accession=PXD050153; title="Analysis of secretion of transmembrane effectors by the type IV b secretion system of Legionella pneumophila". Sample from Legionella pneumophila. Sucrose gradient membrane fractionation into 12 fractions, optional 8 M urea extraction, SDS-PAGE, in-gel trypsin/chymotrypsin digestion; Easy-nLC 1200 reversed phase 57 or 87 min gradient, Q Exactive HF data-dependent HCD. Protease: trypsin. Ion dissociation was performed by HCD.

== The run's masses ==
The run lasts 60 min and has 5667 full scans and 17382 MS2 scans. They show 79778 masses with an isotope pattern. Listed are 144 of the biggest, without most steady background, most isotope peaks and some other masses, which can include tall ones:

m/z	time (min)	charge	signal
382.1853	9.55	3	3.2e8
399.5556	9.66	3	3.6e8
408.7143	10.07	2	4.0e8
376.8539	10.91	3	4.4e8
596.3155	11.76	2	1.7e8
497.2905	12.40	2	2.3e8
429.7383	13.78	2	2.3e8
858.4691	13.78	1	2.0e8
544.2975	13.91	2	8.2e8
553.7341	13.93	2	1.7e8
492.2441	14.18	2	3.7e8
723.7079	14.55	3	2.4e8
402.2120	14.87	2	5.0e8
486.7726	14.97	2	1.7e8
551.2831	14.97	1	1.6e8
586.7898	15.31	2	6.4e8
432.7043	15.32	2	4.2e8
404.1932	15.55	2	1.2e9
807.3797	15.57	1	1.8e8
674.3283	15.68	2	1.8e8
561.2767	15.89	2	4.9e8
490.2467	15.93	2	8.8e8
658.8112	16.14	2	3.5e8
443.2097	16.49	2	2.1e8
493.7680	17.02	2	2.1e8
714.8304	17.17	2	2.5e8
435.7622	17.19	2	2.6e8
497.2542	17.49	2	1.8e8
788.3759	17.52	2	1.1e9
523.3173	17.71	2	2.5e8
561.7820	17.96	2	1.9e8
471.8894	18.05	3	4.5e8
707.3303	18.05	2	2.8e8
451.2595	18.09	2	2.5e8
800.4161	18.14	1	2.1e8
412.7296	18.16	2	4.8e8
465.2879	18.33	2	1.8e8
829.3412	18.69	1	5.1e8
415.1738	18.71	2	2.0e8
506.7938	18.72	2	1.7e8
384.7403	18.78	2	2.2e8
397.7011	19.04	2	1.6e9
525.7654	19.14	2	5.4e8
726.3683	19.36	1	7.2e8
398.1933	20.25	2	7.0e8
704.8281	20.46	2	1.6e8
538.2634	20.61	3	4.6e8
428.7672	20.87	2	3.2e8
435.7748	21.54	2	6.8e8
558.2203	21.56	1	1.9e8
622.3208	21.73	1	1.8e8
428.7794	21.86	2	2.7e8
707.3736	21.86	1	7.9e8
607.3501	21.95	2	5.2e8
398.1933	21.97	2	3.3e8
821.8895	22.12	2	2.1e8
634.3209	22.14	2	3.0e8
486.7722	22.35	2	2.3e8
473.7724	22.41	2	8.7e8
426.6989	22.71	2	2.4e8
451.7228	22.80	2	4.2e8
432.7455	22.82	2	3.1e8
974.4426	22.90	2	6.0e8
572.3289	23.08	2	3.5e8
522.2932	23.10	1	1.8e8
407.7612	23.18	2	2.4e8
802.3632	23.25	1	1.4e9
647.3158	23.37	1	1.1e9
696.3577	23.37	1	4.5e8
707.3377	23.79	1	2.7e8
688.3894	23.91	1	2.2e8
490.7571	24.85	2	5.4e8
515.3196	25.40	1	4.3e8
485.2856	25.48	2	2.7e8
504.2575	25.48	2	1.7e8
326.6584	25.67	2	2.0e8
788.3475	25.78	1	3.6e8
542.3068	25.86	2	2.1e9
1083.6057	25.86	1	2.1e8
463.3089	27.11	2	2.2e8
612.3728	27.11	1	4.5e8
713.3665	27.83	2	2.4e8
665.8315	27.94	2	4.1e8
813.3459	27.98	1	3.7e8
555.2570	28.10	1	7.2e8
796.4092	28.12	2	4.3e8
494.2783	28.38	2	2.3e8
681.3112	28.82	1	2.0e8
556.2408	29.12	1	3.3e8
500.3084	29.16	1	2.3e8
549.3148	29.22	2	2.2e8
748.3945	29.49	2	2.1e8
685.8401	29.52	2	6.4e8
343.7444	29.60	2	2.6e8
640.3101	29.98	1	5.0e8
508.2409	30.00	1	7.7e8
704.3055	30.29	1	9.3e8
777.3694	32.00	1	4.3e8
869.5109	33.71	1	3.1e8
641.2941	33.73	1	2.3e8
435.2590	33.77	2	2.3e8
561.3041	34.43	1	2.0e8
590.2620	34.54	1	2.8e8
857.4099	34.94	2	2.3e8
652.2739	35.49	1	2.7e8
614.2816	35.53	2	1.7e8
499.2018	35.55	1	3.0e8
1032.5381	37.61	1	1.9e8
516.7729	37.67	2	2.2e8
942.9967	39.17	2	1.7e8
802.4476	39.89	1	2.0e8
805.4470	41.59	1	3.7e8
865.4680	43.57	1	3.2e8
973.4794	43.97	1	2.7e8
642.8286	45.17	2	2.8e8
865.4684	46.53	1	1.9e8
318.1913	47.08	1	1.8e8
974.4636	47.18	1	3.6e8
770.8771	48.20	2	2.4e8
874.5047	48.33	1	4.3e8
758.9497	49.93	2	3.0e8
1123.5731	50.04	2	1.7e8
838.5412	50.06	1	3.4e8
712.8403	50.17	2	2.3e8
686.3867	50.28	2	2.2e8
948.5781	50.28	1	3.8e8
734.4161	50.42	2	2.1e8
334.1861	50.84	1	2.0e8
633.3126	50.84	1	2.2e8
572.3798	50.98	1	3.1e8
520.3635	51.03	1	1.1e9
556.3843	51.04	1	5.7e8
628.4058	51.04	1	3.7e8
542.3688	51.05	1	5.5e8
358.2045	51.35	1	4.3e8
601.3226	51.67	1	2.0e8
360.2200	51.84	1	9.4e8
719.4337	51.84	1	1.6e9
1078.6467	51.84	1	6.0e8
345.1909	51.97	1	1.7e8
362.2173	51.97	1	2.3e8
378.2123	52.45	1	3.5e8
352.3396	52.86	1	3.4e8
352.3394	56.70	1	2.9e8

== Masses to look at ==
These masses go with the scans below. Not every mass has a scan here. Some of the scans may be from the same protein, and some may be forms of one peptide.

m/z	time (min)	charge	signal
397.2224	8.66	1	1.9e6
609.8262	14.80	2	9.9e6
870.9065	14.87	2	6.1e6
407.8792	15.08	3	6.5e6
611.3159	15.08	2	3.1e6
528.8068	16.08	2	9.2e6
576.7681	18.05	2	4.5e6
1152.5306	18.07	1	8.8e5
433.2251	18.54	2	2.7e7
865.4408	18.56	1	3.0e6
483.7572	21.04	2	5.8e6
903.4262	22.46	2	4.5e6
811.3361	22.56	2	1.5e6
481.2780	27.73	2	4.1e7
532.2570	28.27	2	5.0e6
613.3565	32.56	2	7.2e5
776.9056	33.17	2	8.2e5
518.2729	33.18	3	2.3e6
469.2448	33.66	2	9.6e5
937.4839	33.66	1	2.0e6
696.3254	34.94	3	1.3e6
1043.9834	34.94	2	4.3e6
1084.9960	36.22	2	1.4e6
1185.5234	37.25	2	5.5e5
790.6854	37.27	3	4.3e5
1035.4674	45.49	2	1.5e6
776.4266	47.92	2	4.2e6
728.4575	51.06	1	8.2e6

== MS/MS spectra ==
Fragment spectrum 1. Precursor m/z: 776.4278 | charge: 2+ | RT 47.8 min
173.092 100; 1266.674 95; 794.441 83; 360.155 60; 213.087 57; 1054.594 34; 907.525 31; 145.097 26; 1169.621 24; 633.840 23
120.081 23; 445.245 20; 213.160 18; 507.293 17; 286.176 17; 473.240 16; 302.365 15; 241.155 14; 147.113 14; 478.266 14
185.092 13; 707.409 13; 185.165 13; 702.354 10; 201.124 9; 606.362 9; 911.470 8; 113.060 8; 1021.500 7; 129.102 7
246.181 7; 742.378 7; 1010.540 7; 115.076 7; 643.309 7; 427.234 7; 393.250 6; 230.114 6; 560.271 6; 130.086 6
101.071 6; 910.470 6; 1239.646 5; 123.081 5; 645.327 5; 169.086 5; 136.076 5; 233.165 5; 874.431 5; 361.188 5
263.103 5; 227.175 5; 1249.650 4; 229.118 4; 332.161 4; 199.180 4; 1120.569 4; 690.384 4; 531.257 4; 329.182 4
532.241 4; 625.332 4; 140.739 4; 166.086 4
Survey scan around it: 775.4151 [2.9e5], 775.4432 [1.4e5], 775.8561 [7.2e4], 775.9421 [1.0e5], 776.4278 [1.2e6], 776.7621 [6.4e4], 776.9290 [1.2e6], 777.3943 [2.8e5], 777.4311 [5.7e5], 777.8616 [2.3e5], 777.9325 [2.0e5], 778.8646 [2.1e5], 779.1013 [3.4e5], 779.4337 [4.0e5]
Leading candidate: TAIPDFISTVNFVK (prob. 0.99)
Protein: Type IVB secretion system protein DotA (dotA, A0AAN5SZI3)
Labelled peaks: 120.081 imm(F), 129.102 y1-H2O, 130.086 y1-NH3, 145.097 a2, 147.113 y1, 173.092 b2, 185.092 PD-CO internal, 201.124 IS internal, 213.087 PD internal, 246.181 y2, 263.103 DF internal, 286.176 b3, 360.155 PDF internal, 361.188 VNF internal, 393.250 y3, 473.240 IPDF internal, 507.293 y4, 560.271 PDFIS internal, 606.362 y5, 625.332 y11-NH3++, 633.840 y11++, 645.327 b6, 690.384 y12++, 707.409 y6, 794.441 y7, 907.525 y8, 1054.594 y9, 1169.621 y10, 1249.650 y11-NH3, 1266.674 y11

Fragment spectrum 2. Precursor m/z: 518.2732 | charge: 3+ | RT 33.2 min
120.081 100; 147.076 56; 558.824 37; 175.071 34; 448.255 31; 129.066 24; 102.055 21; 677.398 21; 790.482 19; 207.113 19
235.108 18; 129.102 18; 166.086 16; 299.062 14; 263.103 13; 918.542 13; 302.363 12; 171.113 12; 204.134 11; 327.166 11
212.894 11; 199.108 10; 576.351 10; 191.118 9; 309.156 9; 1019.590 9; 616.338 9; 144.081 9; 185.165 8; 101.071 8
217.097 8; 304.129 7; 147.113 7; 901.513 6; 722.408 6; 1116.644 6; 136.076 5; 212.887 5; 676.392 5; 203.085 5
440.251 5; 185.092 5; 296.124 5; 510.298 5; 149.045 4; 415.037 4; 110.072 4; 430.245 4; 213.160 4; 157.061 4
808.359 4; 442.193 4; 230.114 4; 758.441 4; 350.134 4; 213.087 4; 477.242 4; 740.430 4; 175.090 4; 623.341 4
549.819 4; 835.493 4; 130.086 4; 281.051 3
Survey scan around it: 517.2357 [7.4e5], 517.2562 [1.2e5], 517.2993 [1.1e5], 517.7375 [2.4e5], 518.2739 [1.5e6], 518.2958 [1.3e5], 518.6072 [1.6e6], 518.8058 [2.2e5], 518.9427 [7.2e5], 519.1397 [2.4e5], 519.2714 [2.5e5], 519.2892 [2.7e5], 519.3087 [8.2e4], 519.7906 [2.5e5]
Leading candidate: SSFDPTQLTKPFGK (prob. 0.99)
Protein: Type IVB secretion system protein DotA (dotA, A0AAN5SZI3)
Labelled peaks: 101.071 imm(Q), 120.081 imm(F), 129.102 y1-H2O, 130.086 y1-NH3, 147.076 a2, 147.113 y1, 157.061 b2-H2O, 171.113 PT-CO internal, 175.071 b2, 185.092 DP-CO internal, 199.108 PT internal, 204.134 y2, 207.113 SF-CO internal, 213.087 DP internal, 217.097 SF-H2O internal, 230.114 TQ internal, 235.108 SF internal, 263.103 FD internal, 304.129 b3-H2O, 309.156 PTQ-H2O internal, 327.166 PTQ internal, 350.134 SFD internal, 430.245 y4-H2O, 440.251 PTQL internal, 442.193 DPTQ internal, 448.255 y4, 510.298 y9++, 549.819 y10-H2O++, 558.824 y10++, 576.351 y5, 616.338 y11++, 677.398 y6, 790.482 y7, 901.513 y8-NH3, 918.542 y8, 1019.590 y9, 1116.644 y10

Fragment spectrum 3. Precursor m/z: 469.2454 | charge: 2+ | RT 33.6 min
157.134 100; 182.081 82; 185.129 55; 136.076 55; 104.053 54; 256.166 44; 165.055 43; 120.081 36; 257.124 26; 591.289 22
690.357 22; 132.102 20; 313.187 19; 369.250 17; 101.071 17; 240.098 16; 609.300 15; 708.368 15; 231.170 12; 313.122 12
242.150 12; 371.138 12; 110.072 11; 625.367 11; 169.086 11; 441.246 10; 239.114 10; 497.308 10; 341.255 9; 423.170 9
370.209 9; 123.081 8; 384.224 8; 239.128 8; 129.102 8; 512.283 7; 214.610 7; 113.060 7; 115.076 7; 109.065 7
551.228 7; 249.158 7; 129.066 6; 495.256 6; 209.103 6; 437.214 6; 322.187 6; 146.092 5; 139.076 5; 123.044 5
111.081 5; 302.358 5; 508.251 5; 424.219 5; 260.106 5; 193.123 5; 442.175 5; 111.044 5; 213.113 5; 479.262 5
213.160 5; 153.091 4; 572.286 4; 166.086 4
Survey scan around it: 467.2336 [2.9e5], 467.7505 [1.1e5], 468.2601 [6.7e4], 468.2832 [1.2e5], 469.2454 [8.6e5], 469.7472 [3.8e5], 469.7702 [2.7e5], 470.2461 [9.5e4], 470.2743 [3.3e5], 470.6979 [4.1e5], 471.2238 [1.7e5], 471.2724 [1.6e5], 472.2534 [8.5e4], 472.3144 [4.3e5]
Leading candidate: AIAIQQMY (prob. 0.99)
Protein: Type IVB secretion system protein DotA (dotA, A0AAN5SZI3)
Labelled peaks: 101.071 imm(Q), 104.053 imm(M), 136.076 imm(Y), 157.134 a2, 182.081 y1, 185.129 b2, 242.150 IQ internal, 256.166 b3, 257.124 QQ internal, 260.106 QM internal, 313.122 y2, 313.187 AIQ internal, 341.255 a4, 369.250 b4, 370.209 IQQ internal, 423.170 y3-H2O, 441.246 AIQQ internal, 497.308 b5, 551.228 y4-H2O, 625.367 b6

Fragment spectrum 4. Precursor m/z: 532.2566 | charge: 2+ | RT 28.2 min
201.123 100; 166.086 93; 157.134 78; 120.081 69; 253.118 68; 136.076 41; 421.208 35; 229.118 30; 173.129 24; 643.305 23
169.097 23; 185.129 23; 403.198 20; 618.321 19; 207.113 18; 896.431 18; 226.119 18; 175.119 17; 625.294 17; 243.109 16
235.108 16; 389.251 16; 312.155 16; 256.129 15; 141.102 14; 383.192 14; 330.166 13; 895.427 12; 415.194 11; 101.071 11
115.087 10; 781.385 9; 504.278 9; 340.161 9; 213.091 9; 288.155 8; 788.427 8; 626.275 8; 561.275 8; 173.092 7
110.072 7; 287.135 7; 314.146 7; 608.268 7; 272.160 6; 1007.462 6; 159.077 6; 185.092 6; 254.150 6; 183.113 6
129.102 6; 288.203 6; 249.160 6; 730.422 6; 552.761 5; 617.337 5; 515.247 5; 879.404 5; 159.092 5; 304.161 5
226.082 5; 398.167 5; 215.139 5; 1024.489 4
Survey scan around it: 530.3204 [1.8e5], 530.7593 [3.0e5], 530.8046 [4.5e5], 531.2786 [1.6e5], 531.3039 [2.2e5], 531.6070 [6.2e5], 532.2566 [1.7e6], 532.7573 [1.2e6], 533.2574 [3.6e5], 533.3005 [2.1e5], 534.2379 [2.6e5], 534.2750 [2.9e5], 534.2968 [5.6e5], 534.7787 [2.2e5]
Leading candidate: DLTANQPASF (prob. 0.50); else DITANQPASF (prob. 0.50)
Leucine and isoleucine cannot be told apart here.
Protein: Type IVB secretion system protein DotA (dotA, A0AAN5SZI3)
Labelled peaks for the leading candidate: 101.071 imm(Q), 120.081 imm(F), 141.102 PA-CO internal, 159.077 AS internal, 166.086 y1, 169.097 PA internal, 173.092 TA internal, 201.123 a2, 215.139 LT internal, 226.119 QP internal, 229.118 b2, 235.108 y2-H2O, 243.109 NQ internal, 253.118 y2, 256.129 PAS internal, 287.135 TAN internal, 312.155 b3-H2O, 314.146 ANQ internal, 330.166 b3, 340.161 NQP internal, 383.192 b4-H2O, 403.198 y4-H2O, 415.194 TANQ internal, 421.208 y4, 515.247 b5, 625.294 b6-H2O, 626.275 b6-NH3, 643.305 b6

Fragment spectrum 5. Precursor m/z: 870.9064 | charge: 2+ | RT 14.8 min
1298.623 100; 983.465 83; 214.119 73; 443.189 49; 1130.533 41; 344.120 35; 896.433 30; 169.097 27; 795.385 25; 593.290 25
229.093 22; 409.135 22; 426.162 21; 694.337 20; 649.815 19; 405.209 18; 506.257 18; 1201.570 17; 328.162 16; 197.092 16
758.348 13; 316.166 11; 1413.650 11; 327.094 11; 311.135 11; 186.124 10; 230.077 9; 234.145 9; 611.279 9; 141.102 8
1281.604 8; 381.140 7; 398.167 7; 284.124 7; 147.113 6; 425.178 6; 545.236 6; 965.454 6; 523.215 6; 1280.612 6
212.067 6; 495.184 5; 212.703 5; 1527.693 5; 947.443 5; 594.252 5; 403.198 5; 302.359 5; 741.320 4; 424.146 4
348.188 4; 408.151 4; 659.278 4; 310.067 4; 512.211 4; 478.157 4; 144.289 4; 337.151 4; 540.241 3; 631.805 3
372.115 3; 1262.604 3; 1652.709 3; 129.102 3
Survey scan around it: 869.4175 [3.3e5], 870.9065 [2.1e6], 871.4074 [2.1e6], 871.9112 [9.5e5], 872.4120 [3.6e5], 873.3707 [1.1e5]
Leading candidate: VNNDPAFSTTTSTGNSK (prob. 0.98)
Protein: Type IVB secretion system protein DotA (dotA, A0AAN5SZI3)
Labelled peaks: 129.102 y1-H2O, 141.102 PA-CO internal, 147.113 y1, 169.097 PA internal, 186.124 a2, 197.092 b2-NH3, 214.119 b2, 229.093 NN internal, 230.077 ND internal, 234.145 y2, 284.124 DPA internal, 311.135 b3-NH3, 316.166 PAF internal, 328.162 b3, 344.120 NND internal, 348.188 y3, 398.167 NDPA internal, 403.198 PAFS internal, 405.209 y4, 425.178 b4-H2O, 426.162 b4-NH3, 443.189 b4, 506.257 y5, 523.215 b5-NH3, 540.241 b5, 593.290 y6, 594.252 b6-NH3, 611.279 b6, 649.815 y13++, 694.337 y7, 741.320 b7-NH3, 758.348 b7, 795.385 y8, 896.433 y9, 965.454 y10-H2O, 983.465 y10, 1130.533 y11, 1201.570 y12, 1280.612 y13-H2O, 1281.604 y13-NH3, 1298.623 y13, 1413.650 y14, 1527.693 y15

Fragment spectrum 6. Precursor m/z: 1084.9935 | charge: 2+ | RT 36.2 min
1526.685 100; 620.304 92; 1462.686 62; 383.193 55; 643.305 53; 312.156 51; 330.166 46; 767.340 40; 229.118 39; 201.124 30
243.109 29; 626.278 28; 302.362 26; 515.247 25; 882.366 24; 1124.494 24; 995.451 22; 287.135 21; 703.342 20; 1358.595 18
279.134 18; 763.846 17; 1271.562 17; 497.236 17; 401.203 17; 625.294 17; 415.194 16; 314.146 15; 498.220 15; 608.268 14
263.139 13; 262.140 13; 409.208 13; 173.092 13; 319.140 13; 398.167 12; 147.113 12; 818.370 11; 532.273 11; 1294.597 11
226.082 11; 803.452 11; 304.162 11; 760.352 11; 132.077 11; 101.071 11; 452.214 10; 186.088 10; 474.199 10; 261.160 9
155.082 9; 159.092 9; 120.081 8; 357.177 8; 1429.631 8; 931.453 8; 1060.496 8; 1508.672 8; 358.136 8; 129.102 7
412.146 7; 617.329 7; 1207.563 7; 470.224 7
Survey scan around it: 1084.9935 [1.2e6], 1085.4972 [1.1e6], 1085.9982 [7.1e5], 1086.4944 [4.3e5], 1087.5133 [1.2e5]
Leading candidate: DLTANQPASFELDM(+15.99)PNFDK (prob. 0.99)
Protein: Type IVB secretion system protein DotA (dotA, A0AAN5SZI3)
Labelled peaks: 101.071 imm(Q), 120.081 imm(F), 129.102 y1-H2O, 147.113 y1, 155.082 TA-H2O internal, 173.092 TA internal, 186.088 AN internal, 201.124 a2, 229.118 b2, 243.109 NQ internal, 262.140 y2, 287.135 TAN internal, 312.156 b3-H2O, 314.146 ANQ internal, 330.166 b3, 383.193 b4-H2O, 401.203 b4, 409.208 y3, 415.194 TANQ internal, 474.199 PNFD internal, 497.236 b5-H2O, 498.220 b5-NH3, 515.247 b5, 620.304 y5, 625.294 b6-H2O, 626.278 b6-NH3, 643.305 b6, 703.342 y6-CH4SO, 763.846 y13++, 767.340 y6, 818.370 y7-CH4SO, 882.366 y7, 931.453 y8-CH4SO, 995.451 y8, 1060.496 y9-CH4SO, 1124.494 y9, 1207.563 y10-CH4SO, 1271.562 y10, 1294.597 y11-CH4SO, 1358.595 y11, 1429.631 y12, 1462.686 y13-CH4SO, 1508.672 y13-H2O, 1526.685 y13

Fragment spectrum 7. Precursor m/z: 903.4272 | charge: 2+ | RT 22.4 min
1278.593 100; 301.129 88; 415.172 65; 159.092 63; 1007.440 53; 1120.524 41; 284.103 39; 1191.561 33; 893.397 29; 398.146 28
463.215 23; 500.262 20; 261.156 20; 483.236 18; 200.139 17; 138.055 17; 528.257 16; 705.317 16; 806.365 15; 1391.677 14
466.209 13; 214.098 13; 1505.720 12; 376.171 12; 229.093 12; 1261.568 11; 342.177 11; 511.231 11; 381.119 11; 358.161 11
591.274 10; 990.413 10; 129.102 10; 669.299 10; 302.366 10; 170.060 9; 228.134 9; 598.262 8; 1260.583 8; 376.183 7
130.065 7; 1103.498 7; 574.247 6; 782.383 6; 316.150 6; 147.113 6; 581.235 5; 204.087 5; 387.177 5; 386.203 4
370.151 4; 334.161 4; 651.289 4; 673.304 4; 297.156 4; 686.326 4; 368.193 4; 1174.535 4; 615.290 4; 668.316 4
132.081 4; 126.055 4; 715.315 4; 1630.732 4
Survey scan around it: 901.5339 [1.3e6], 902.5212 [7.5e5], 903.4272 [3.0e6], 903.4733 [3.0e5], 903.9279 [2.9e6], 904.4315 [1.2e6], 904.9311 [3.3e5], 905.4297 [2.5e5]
Leading candidate: WNNISALNSTNQSDNK (prob. 0.99)
Protein: Type IVB secretion system protein DotA (dotA, A0AAN5SZI3)
Labelled peaks: 129.102 y1-H2O, 147.113 y1, 159.092 imm(W), 200.139 NI-CO internal, 228.134 NI internal, 229.093 NN internal, 261.156 y2, 284.103 b2-NH3, 301.129 b2, 342.177 NNI internal, 376.183 y3, 386.203 NISA internal, 387.177 a3, 398.146 b3-NH3, 415.172 b3, 463.215 y4, 500.262 a4, 511.231 b4-NH3, 528.257 b4, 574.247 y5-NH3, 591.274 y5, 598.262 b5-NH3, 615.290 b5, 668.316 b6-H2O, 669.299 b6-NH3, 686.326 b6, 705.317 y6, 782.383 b7-NH3, 806.365 y7, 893.397 y8, 990.413 y9-NH3, 1007.440 y9, 1103.498 y10-NH3, 1120.524 y10, 1174.535 y11-NH3, 1191.561 y11, 1260.583 y12-H2O, 1261.568 y12-NH3, 1278.593 y12, 1391.677 y13, 1505.720 y14

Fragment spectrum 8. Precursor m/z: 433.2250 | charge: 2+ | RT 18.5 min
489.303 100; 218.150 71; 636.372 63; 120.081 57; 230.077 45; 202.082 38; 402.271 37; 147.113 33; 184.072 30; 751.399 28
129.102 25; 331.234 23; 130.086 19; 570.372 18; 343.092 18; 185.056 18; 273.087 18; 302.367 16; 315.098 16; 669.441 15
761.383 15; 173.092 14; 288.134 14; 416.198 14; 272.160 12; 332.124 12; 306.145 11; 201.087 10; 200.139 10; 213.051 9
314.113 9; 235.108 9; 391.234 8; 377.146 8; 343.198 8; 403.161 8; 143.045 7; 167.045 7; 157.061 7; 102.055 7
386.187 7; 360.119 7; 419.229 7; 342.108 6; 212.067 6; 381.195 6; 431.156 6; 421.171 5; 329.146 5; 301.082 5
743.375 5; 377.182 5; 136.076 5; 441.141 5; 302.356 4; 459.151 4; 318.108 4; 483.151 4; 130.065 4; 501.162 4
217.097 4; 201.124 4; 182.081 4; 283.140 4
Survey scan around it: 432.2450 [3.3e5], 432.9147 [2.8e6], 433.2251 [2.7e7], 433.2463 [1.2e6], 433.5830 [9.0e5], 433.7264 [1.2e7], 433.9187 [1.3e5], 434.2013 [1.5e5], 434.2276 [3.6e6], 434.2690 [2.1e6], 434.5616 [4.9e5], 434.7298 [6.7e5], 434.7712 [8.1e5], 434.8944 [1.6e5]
Leading candidate: NDFSAIAK (prob. 0.99)
Protein: Type IVB secretion system protein DotA (dotA, A0AAN5SZI3)
Labelled peaks: 120.081 imm(F), 129.102 y1-H2O, 130.086 y1-NH3, 147.113 y1, 200.139 y2-H2O, 201.124 y2-NH3, 202.082 a2, 212.067 b2-H2O, 213.051 b2-NH3, 217.097 FS-H2O internal, 218.150 y2, 230.077 b2, 235.108 FS internal, 272.160 SAI internal, 288.134 FSA-H2O internal, 306.145 FSA internal, 331.234 y3, 343.198 SAIA internal, 360.119 b3-NH3, 377.146 b3, 402.271 y4, 419.229 FSAI internal, 421.171 DFSA internal, 489.303 y5, 636.372 y6, 751.399 y7

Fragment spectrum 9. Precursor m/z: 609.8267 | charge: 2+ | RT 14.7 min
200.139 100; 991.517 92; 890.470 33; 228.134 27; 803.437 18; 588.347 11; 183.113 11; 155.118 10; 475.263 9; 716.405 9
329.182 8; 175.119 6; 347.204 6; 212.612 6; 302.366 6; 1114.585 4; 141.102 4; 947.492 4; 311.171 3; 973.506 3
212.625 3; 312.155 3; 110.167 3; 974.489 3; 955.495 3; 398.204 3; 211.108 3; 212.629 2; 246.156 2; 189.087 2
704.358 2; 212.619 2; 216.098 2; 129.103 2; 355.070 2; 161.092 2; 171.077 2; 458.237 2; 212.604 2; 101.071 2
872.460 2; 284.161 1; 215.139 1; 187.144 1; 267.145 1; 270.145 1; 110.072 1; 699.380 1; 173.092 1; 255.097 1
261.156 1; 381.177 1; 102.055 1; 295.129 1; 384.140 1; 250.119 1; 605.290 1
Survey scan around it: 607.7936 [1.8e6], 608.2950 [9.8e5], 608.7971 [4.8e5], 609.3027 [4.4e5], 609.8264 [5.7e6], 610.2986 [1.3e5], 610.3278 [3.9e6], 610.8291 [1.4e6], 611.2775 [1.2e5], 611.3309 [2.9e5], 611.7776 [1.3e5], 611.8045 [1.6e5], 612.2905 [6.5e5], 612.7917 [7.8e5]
Leading candidate: NITSSQLQTAR (prob. 0.99)
Protein: Type IVB secretion system protein DotA (dotA, A0AAN5SZI3)
Labelled peaks: 101.071 imm(Q), 161.092 TS-CO internal, 171.077 TS-H2O internal, 173.092 TA internal, 175.119 y1, 187.144 IT-CO internal, 189.087 TS internal, 200.139 a2, 211.108 b2-NH3, 215.139 IT internal, 216.098 SQ internal, 228.134 b2, 246.156 y2, 311.171 b3-H2O, 312.155 b3-NH3, 329.182 b3, 347.204 y3, 398.204 b4-H2O, 458.237 y4-NH3, 475.263 y4, 588.347 y5, 699.380 y6-NH3, 716.405 y6, 803.437 y7, 890.470 y8, 974.489 y9-NH3, 991.517 y9

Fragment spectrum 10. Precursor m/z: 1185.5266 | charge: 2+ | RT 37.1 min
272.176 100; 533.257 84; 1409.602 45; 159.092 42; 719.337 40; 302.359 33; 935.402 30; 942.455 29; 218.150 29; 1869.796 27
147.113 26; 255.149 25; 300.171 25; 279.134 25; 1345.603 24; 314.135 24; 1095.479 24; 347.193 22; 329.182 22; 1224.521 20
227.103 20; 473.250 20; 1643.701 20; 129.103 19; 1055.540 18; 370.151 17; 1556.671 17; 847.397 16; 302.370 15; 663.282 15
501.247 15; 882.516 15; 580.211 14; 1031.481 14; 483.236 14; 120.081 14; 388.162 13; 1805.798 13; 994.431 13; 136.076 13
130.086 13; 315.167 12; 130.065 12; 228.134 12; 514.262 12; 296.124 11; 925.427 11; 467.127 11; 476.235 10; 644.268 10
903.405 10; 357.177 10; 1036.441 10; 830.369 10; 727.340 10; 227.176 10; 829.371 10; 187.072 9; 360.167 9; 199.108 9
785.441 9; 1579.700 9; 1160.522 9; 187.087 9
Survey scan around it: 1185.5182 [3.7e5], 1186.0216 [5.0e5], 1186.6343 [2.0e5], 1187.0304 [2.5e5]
Leading candidate: WIGGSPESFGQETM(+15.99)QWGEEAK (prob. 0.99)
Protein: Type IVB secretion system protein DotA (dotA, A0AAN5SZI3)
Labelled peaks: 120.081 imm(F), 129.103 y1-H2O, 130.086 y1-NH3, 147.113 y1, 159.092 imm(W), 187.072 GE internal, 199.108 PE-CO internal, 218.150 y2, 227.103 PE internal, 228.134 IGG internal, 272.176 a2, 296.124 SPE-H2O internal, 300.171 b2, 314.135 SPE internal, 315.167 IGGS internal, 329.182 y3-H2O, 347.193 y3, 473.250 a5, 476.235 y4, 483.236 b5-H2O, 501.247 b5, 533.257 y5, 719.337 y6, 727.340 b7, 830.369 y7-NH3, 847.397 y7, 903.405 y16-CH4SO++, 935.402 y16++, 994.431 y8, 1031.481 y9-CH4SO, 1095.479 y9, 1160.522 y10-CH4SO, 1224.521 y10, 1345.603 y12-CH4SO, 1409.602 y12, 1556.671 y13, 1579.700 y14-CH4SO, 1643.701 y14, 1805.798 y16-CH4SO, 1869.796 y16

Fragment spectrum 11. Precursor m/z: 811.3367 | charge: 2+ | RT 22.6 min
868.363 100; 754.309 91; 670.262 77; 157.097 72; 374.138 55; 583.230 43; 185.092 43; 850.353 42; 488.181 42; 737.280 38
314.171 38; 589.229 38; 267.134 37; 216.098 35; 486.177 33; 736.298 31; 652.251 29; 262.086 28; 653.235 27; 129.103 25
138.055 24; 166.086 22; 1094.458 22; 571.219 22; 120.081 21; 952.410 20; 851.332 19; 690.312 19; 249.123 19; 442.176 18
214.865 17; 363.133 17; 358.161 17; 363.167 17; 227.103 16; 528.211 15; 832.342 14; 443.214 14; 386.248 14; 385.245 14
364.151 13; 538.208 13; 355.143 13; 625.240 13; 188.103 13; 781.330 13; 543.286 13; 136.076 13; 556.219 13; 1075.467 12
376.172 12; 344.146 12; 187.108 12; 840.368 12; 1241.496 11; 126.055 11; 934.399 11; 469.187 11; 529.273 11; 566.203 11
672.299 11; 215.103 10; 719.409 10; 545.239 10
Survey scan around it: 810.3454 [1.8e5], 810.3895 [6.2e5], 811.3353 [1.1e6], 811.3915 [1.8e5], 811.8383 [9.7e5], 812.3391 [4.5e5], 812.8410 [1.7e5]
Leading candidate: SPPC(+57.02)GGNPTPEM(+15.99)NTF (prob. 0.99)
Protein: Type IVB secretion system protein DotA (dotA, A0AAN5SZI3)
Labelled peaks: 120.081 imm(F), 157.097 a2, 166.086 y1, 185.092 b2, 188.103 NT-CO internal, 216.098 NT internal, 227.103 PE internal, 249.123 y2-H2O, 262.086 M(+15.99)N internal, 267.134 y2, 355.143 PPC(+57.02) internal, 363.133 M(+15.99)NT internal, 363.167 y3-H2O, 364.151 y3-NH3, 374.138 PEM(+15.99) internal, 442.176 b4, 469.187 PPC(+57.02)GG internal, 486.177 PC(+57.02)GGN internal, 488.181 PEM(+15.99)N internal, 528.211 y4, 538.208 b6-H2O, 556.219 b6, 583.230 PPC(+57.02)GGN internal, 589.229 PEM(+15.99)NT internal, 652.251 b7-H2O, 653.235 b7-NH3, 670.262 b7, 690.312 y6-CH4SO, 736.298 y6-H2O, 737.280 y6-NH3, 754.309 y6, 840.368 a9, 850.353 b9-H2O, 851.332 b9-NH3, 868.363 b9, 934.399 y8-H2O, 952.410 y8, 1094.458 b11, 1241.496 b12

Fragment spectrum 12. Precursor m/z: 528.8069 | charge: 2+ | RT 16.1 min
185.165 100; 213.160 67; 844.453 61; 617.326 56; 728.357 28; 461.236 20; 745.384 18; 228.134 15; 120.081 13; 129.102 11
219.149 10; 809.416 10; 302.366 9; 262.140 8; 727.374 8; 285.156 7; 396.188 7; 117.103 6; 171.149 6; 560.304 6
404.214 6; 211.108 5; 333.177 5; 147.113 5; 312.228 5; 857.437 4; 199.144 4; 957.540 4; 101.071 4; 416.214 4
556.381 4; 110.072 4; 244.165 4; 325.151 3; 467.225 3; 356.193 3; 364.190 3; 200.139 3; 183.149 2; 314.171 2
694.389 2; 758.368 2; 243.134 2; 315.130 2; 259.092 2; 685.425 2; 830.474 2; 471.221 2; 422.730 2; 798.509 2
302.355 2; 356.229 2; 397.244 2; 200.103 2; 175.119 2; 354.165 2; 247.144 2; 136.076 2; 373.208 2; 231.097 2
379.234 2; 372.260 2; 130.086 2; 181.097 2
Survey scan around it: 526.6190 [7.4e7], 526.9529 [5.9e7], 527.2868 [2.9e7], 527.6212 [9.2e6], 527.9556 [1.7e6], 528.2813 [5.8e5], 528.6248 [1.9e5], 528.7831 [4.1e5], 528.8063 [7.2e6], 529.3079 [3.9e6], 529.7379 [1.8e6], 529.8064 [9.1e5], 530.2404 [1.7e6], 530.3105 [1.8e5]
Leading candidate: VIVQGVGAADK (prob. 0.99)
Protein: Type IVB secretion system protein DotA (dotA, A0AAN5SZI3)
Labelled peaks: 101.071 imm(Q), 129.102 y1-H2O, 130.086 y1-NH3, 147.113 y1, 185.165 a2, 200.103 GAA internal, 200.139 VQ-CO internal, 213.160 b2, 228.134 VQ internal, 262.140 y2, 285.156 VQG internal, 312.228 b3, 315.130 GAAD internal, 333.177 y3, 364.190 y8-H2O++, 404.214 y4, 422.730 y9++, 461.236 y5, 560.304 y6, 617.326 y7, 727.374 y8-H2O, 728.357 y8-NH3, 745.384 y8, 844.453 y9, 957.540 y10

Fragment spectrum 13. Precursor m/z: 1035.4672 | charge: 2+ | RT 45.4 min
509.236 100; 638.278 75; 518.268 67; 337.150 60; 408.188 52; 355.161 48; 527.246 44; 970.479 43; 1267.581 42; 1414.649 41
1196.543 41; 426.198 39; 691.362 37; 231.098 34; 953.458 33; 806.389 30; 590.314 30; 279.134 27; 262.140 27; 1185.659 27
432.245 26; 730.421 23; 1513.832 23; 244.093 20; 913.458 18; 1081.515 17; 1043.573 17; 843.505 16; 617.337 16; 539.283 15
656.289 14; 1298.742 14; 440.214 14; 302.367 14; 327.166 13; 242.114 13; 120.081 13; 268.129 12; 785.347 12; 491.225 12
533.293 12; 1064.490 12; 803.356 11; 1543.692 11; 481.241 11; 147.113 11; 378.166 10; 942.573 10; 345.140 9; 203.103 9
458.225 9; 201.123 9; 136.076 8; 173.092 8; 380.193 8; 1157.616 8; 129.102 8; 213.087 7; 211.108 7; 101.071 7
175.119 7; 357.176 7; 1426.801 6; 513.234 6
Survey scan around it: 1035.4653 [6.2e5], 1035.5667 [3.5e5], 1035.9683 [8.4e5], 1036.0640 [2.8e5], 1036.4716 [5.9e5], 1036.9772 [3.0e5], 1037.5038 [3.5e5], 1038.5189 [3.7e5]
Leading candidate: LN(-17.03)GSATEFADQFDTGTGLDK (prob. 0.70); else something unlisted (prob. 0.30)
Protein: Type IVB secretion system protein DotA (dotA, A0AAN5SZI3), if the peptide is right
Labelled peaks: 101.071 imm(Q), 120.081 imm(F), 129.102 y1-H2O, 147.113 y1, 173.092 AT internal, 203.103 TE-CO internal, 211.108 b2, 213.087 TE-H2O internal, 231.098 TE internal, 244.093 DQ internal, 262.140 y2, 268.129 b3, 327.166 a4, 337.150 b4-H2O, 355.161 b4, 378.166 TEF internal, 408.188 b5-H2O, 426.198 b5, 432.245 y4, 509.236 b6-H2O, 527.246 b6, 533.293 y5, 590.314 y6, 638.278 b7-H2O, 656.289 b7, 691.362 y7, 785.347 b8-H2O, 803.356 b8, 806.389 y8, 953.458 y9, 1064.490 y10-NH3, 1081.515 y10, 1196.543 y11, 1267.581 y12, 1414.649 y13, 1543.692 y14

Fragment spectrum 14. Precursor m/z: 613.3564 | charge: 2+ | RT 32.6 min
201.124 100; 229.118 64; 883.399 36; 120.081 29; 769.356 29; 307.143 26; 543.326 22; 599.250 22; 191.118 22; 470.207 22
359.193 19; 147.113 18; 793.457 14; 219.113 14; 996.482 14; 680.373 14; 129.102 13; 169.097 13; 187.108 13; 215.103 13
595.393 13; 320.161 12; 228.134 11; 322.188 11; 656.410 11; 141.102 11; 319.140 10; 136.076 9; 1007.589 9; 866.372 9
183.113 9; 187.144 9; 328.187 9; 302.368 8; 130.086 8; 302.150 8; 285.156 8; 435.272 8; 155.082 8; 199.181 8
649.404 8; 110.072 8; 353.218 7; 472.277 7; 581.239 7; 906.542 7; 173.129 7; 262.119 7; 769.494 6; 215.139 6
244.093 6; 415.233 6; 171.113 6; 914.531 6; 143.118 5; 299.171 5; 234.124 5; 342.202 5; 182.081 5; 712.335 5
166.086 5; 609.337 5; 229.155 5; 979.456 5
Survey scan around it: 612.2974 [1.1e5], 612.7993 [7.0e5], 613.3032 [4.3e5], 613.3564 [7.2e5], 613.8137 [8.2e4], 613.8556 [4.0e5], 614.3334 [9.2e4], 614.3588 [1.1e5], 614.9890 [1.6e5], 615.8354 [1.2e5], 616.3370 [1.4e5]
Leading candidate: AFTLIAHLPDK (prob. 0.90)
Protein: Type IVB secretion system protein DotA (dotA, A0AAN5SZI3)
Labelled peaks: 110.072 imm(H), 120.081 imm(F), 129.102 y1-H2O, 130.086 y1-NH3, 147.113 y1, 191.118 a2, 219.113 b2, 302.150 b3-H2O, 320.161 b3, 322.188 IAH internal, 359.193 y3, 415.233 b4-H2O, 435.272 LIAH internal, 472.277 y4, 609.337 y5, 680.373 y6, 793.457 y7, 906.542 y8, 1007.589 y9

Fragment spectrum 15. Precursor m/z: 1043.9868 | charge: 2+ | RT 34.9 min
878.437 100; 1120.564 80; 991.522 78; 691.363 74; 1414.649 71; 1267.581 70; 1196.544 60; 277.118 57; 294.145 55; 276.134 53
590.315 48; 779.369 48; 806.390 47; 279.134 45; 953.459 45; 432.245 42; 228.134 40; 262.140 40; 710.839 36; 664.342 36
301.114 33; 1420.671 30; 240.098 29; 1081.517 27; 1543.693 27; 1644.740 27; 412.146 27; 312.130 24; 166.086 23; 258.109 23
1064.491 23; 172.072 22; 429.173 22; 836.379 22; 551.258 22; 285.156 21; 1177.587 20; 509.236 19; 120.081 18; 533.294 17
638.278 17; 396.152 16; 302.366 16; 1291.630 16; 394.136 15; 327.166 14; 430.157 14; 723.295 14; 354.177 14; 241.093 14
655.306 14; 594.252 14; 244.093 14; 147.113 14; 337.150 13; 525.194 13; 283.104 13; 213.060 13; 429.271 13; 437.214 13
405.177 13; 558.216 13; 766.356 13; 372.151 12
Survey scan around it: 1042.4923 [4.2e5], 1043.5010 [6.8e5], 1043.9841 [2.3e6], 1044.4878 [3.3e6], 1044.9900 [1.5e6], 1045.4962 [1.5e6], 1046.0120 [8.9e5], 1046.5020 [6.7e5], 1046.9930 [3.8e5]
Leading candidate: LNGSATEFADQFDTGTGLDK (prob. 0.99)
Protein: Type IVB secretion system protein DotA (dotA, A0AAN5SZI3)
Labelled peaks: 120.081 imm(F), 147.113 y1, 228.134 b2, 262.140 y2, 285.156 b3, 354.177 b4-H2O, 432.245 y4, 533.294 y5, 590.315 y6, 655.306 b7-H2O, 691.363 y7, 806.390 y8, 953.459 y9, 1064.491 y10-NH3, 1081.517 y10, 1196.544 y11, 1267.581 y12, 1414.649 y13, 1543.693 y14, 1644.740 y15

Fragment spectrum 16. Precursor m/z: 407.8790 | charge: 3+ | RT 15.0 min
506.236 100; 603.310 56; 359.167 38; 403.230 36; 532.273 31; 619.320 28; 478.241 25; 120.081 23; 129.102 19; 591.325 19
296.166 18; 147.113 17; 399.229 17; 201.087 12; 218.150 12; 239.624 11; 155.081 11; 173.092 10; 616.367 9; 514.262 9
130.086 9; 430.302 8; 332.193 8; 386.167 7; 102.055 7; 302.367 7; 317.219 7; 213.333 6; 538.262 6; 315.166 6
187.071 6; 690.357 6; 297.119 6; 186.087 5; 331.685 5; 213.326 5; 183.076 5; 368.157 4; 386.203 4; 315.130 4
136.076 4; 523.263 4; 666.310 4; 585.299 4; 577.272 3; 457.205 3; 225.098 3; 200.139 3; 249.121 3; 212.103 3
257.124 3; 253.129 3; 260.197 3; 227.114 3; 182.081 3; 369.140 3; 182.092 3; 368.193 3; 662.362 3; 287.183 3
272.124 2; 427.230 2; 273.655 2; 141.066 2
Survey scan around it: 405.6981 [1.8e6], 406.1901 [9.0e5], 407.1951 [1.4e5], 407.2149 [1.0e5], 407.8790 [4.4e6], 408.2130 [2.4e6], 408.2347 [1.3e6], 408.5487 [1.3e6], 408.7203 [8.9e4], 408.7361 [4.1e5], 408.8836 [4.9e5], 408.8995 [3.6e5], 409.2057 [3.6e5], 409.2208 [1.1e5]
Leading candidate: SRDFIAEANAK (prob. 0.99)
Protein: Type IVB secretion system protein DotA (dotA, A0AAN5SZI3)
Labelled peaks: 102.055 imm(E), 120.081 imm(F), 129.102 y1-H2O, 130.086 y1-NH3, 147.113 y1, 173.092 AE-CO internal, 183.076 AE-H2O internal, 186.087 AN internal, 200.139 y2-H2O, 201.087 AE internal, 218.150 y2, 227.114 b2-NH3, 257.124 ANA internal, 272.124 AEA internal, 297.119 EAN-H2O internal, 315.130 EAN internal, 315.166 y3-NH3, 332.193 y3, 359.167 b3, 386.167 AEAN internal, 386.203 y4-NH3, 403.230 y4, 478.241 a4, 506.236 b4, 514.262 y5-H2O, 532.273 y5, 538.262 b10++, 585.299 y6-H2O, 591.325 a5, 603.310 y6, 619.320 b5, 662.362 a6, 690.357 b6

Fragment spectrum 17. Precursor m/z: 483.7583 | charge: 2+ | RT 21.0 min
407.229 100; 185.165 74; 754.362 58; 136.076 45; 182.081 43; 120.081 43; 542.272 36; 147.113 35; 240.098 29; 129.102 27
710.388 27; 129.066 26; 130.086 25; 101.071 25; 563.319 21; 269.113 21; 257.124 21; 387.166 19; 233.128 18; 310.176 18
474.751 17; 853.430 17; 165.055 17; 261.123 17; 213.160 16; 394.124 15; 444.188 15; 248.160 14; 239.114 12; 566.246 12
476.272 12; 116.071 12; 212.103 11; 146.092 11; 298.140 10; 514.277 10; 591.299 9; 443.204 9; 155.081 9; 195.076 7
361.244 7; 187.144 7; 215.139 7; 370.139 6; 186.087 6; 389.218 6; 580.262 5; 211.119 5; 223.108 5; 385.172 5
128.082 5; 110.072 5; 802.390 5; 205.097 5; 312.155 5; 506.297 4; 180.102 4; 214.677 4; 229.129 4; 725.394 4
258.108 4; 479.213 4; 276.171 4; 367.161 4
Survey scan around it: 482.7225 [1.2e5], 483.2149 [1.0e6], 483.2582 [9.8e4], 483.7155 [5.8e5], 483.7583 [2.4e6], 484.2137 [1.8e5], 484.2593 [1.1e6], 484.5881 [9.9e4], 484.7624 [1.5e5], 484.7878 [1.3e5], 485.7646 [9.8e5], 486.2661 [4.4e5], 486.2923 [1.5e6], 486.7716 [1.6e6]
Leading candidate: QQFGVPYK (prob. 0.99)
Protein: Type IVB secretion system protein DotA (dotA, A0AAN5SZI3)
Labelled peaks: 101.071 a1, 120.081 imm(F), 129.102 y1-H2O, 130.086 y1-NH3, 136.076 imm(Y), 147.113 y1, 205.097 FG internal, 229.129 a2, 233.128 PY-CO internal, 239.114 b2-H2O, 240.098 b2-NH3, 257.124 b2, 261.123 PY internal, 310.176 y2, 387.166 b3-NH3, 389.218 y3-H2O, 407.229 y3, 443.204 b4-H2O, 444.188 b4-NH3, 474.751 p-H2O++, 506.297 y4, 542.272 b5-H2O, 563.319 y5, 710.388 y6, 802.390 b7-H2O

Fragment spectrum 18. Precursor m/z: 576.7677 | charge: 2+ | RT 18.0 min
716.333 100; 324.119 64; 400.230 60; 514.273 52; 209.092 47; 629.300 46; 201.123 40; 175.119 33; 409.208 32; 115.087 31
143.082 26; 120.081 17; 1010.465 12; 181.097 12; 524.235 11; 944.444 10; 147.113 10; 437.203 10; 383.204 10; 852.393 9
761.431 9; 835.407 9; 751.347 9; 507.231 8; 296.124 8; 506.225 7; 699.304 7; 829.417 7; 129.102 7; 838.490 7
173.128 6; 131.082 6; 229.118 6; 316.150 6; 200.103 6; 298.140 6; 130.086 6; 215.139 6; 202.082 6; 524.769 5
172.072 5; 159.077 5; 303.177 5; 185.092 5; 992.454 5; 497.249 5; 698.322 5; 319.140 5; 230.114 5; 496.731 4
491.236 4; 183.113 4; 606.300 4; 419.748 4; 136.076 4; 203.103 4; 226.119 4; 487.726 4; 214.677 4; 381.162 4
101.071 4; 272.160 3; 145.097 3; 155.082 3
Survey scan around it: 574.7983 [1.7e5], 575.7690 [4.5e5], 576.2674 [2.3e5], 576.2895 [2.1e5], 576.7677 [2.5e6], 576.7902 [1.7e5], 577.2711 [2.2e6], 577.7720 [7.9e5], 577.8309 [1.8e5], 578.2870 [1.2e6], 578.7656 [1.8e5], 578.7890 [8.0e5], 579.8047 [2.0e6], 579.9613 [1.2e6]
Leading candidate: (-17.03)-QPDLSDNPQR (prob. 0.99)
Protein: Type IVB secretion system protein DotA (dotA, A0AAN5SZI3)
Labelled peaks: 101.071 imm(Q), 173.128 LS-CO internal, 175.119 y1, 181.097 a2, 183.113 LS-H2O internal, 201.123 LS internal, 209.092 b2, 226.119 PQ internal, 229.118 DL internal, 296.124 a3, 298.140 DLS-H2O internal, 303.177 y2, 316.150 DLS internal, 324.119 b3, 383.204 y3-NH3, 400.230 y3, 409.208 a4, 437.203 b4, 497.249 y4-NH3, 506.225 b5-H2O, 514.273 y4, 524.235 b5, 629.300 y5, 698.322 y6-H2O, 699.304 y6-NH3, 716.333 y6, 829.417 y7, 944.444 y8

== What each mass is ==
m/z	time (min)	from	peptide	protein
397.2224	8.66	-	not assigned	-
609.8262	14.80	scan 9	NITSSQLQTAR	dotA
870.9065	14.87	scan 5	VNNDPAFSTTTSTGNSK	dotA
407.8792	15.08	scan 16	SRDFIAEANAK	dotA
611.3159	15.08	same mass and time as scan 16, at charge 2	SRDFIAEANAK	dotA
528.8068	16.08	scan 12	VIVQGVGAADK	dotA
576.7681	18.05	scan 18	(-17.03)-QPDLSDNPQR	dotA
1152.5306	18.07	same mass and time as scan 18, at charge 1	(-17.03)-QPDLSDNPQR	dotA
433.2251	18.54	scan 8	NDFSAIAK	dotA
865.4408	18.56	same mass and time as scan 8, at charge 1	NDFSAIAK	dotA
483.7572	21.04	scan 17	QQFGVPYK	dotA
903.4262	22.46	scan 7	WNNISALNSTNQSDNK	dotA
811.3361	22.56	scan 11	SPPC(+57.02)GGNPTPEM(+15.99)NTF	dotA
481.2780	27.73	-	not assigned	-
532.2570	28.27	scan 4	DLTANQPASF (I or L uncertain)	dotA
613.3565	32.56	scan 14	AFTLIAHLPDK	dotA
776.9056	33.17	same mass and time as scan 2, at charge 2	SSFDPTQLTKPFGK	dotA
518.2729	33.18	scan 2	SSFDPTQLTKPFGK	dotA
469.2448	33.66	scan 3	AIAIQQMY	dotA
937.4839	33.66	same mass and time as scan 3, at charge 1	AIAIQQMY	dotA
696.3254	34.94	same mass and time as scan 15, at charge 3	LNGSATEFADQFDTGTGLDK	dotA
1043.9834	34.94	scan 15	LNGSATEFADQFDTGTGLDK	dotA
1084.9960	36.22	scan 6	DLTANQPASFELDM(+15.99)PNFDK	dotA
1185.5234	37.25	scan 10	WIGGSPESFGQETM(+15.99)QWGEEAK	dotA
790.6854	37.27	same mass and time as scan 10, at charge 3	WIGGSPESFGQETM(+15.99)QWGEEAK	dotA
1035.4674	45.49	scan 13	LN(-17.03)GSATEFADQFDTGTGLDK (uncertain)	dotA, if the peptide is right
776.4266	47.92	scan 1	TAIPDFISTVNFVK	dotA
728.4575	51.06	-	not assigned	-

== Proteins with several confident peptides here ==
- Scans 1, 2, 3, 4, 5, 6, 7, 8, 9, 10, 11, 12, 14, 15, 16, 17 and 18: 17 peptides of Type IVB secretion system protein DotA (dotA, A0AAN5SZI3). These scans cover residues 131-141, 211-225, 228-241, 250-268, 284-299, 319-329, 333-340, 351-383, 449-459, 474-507, 547-556, 929-939 and 943-963 of its 1048 residues. Scan 13 may belong here too.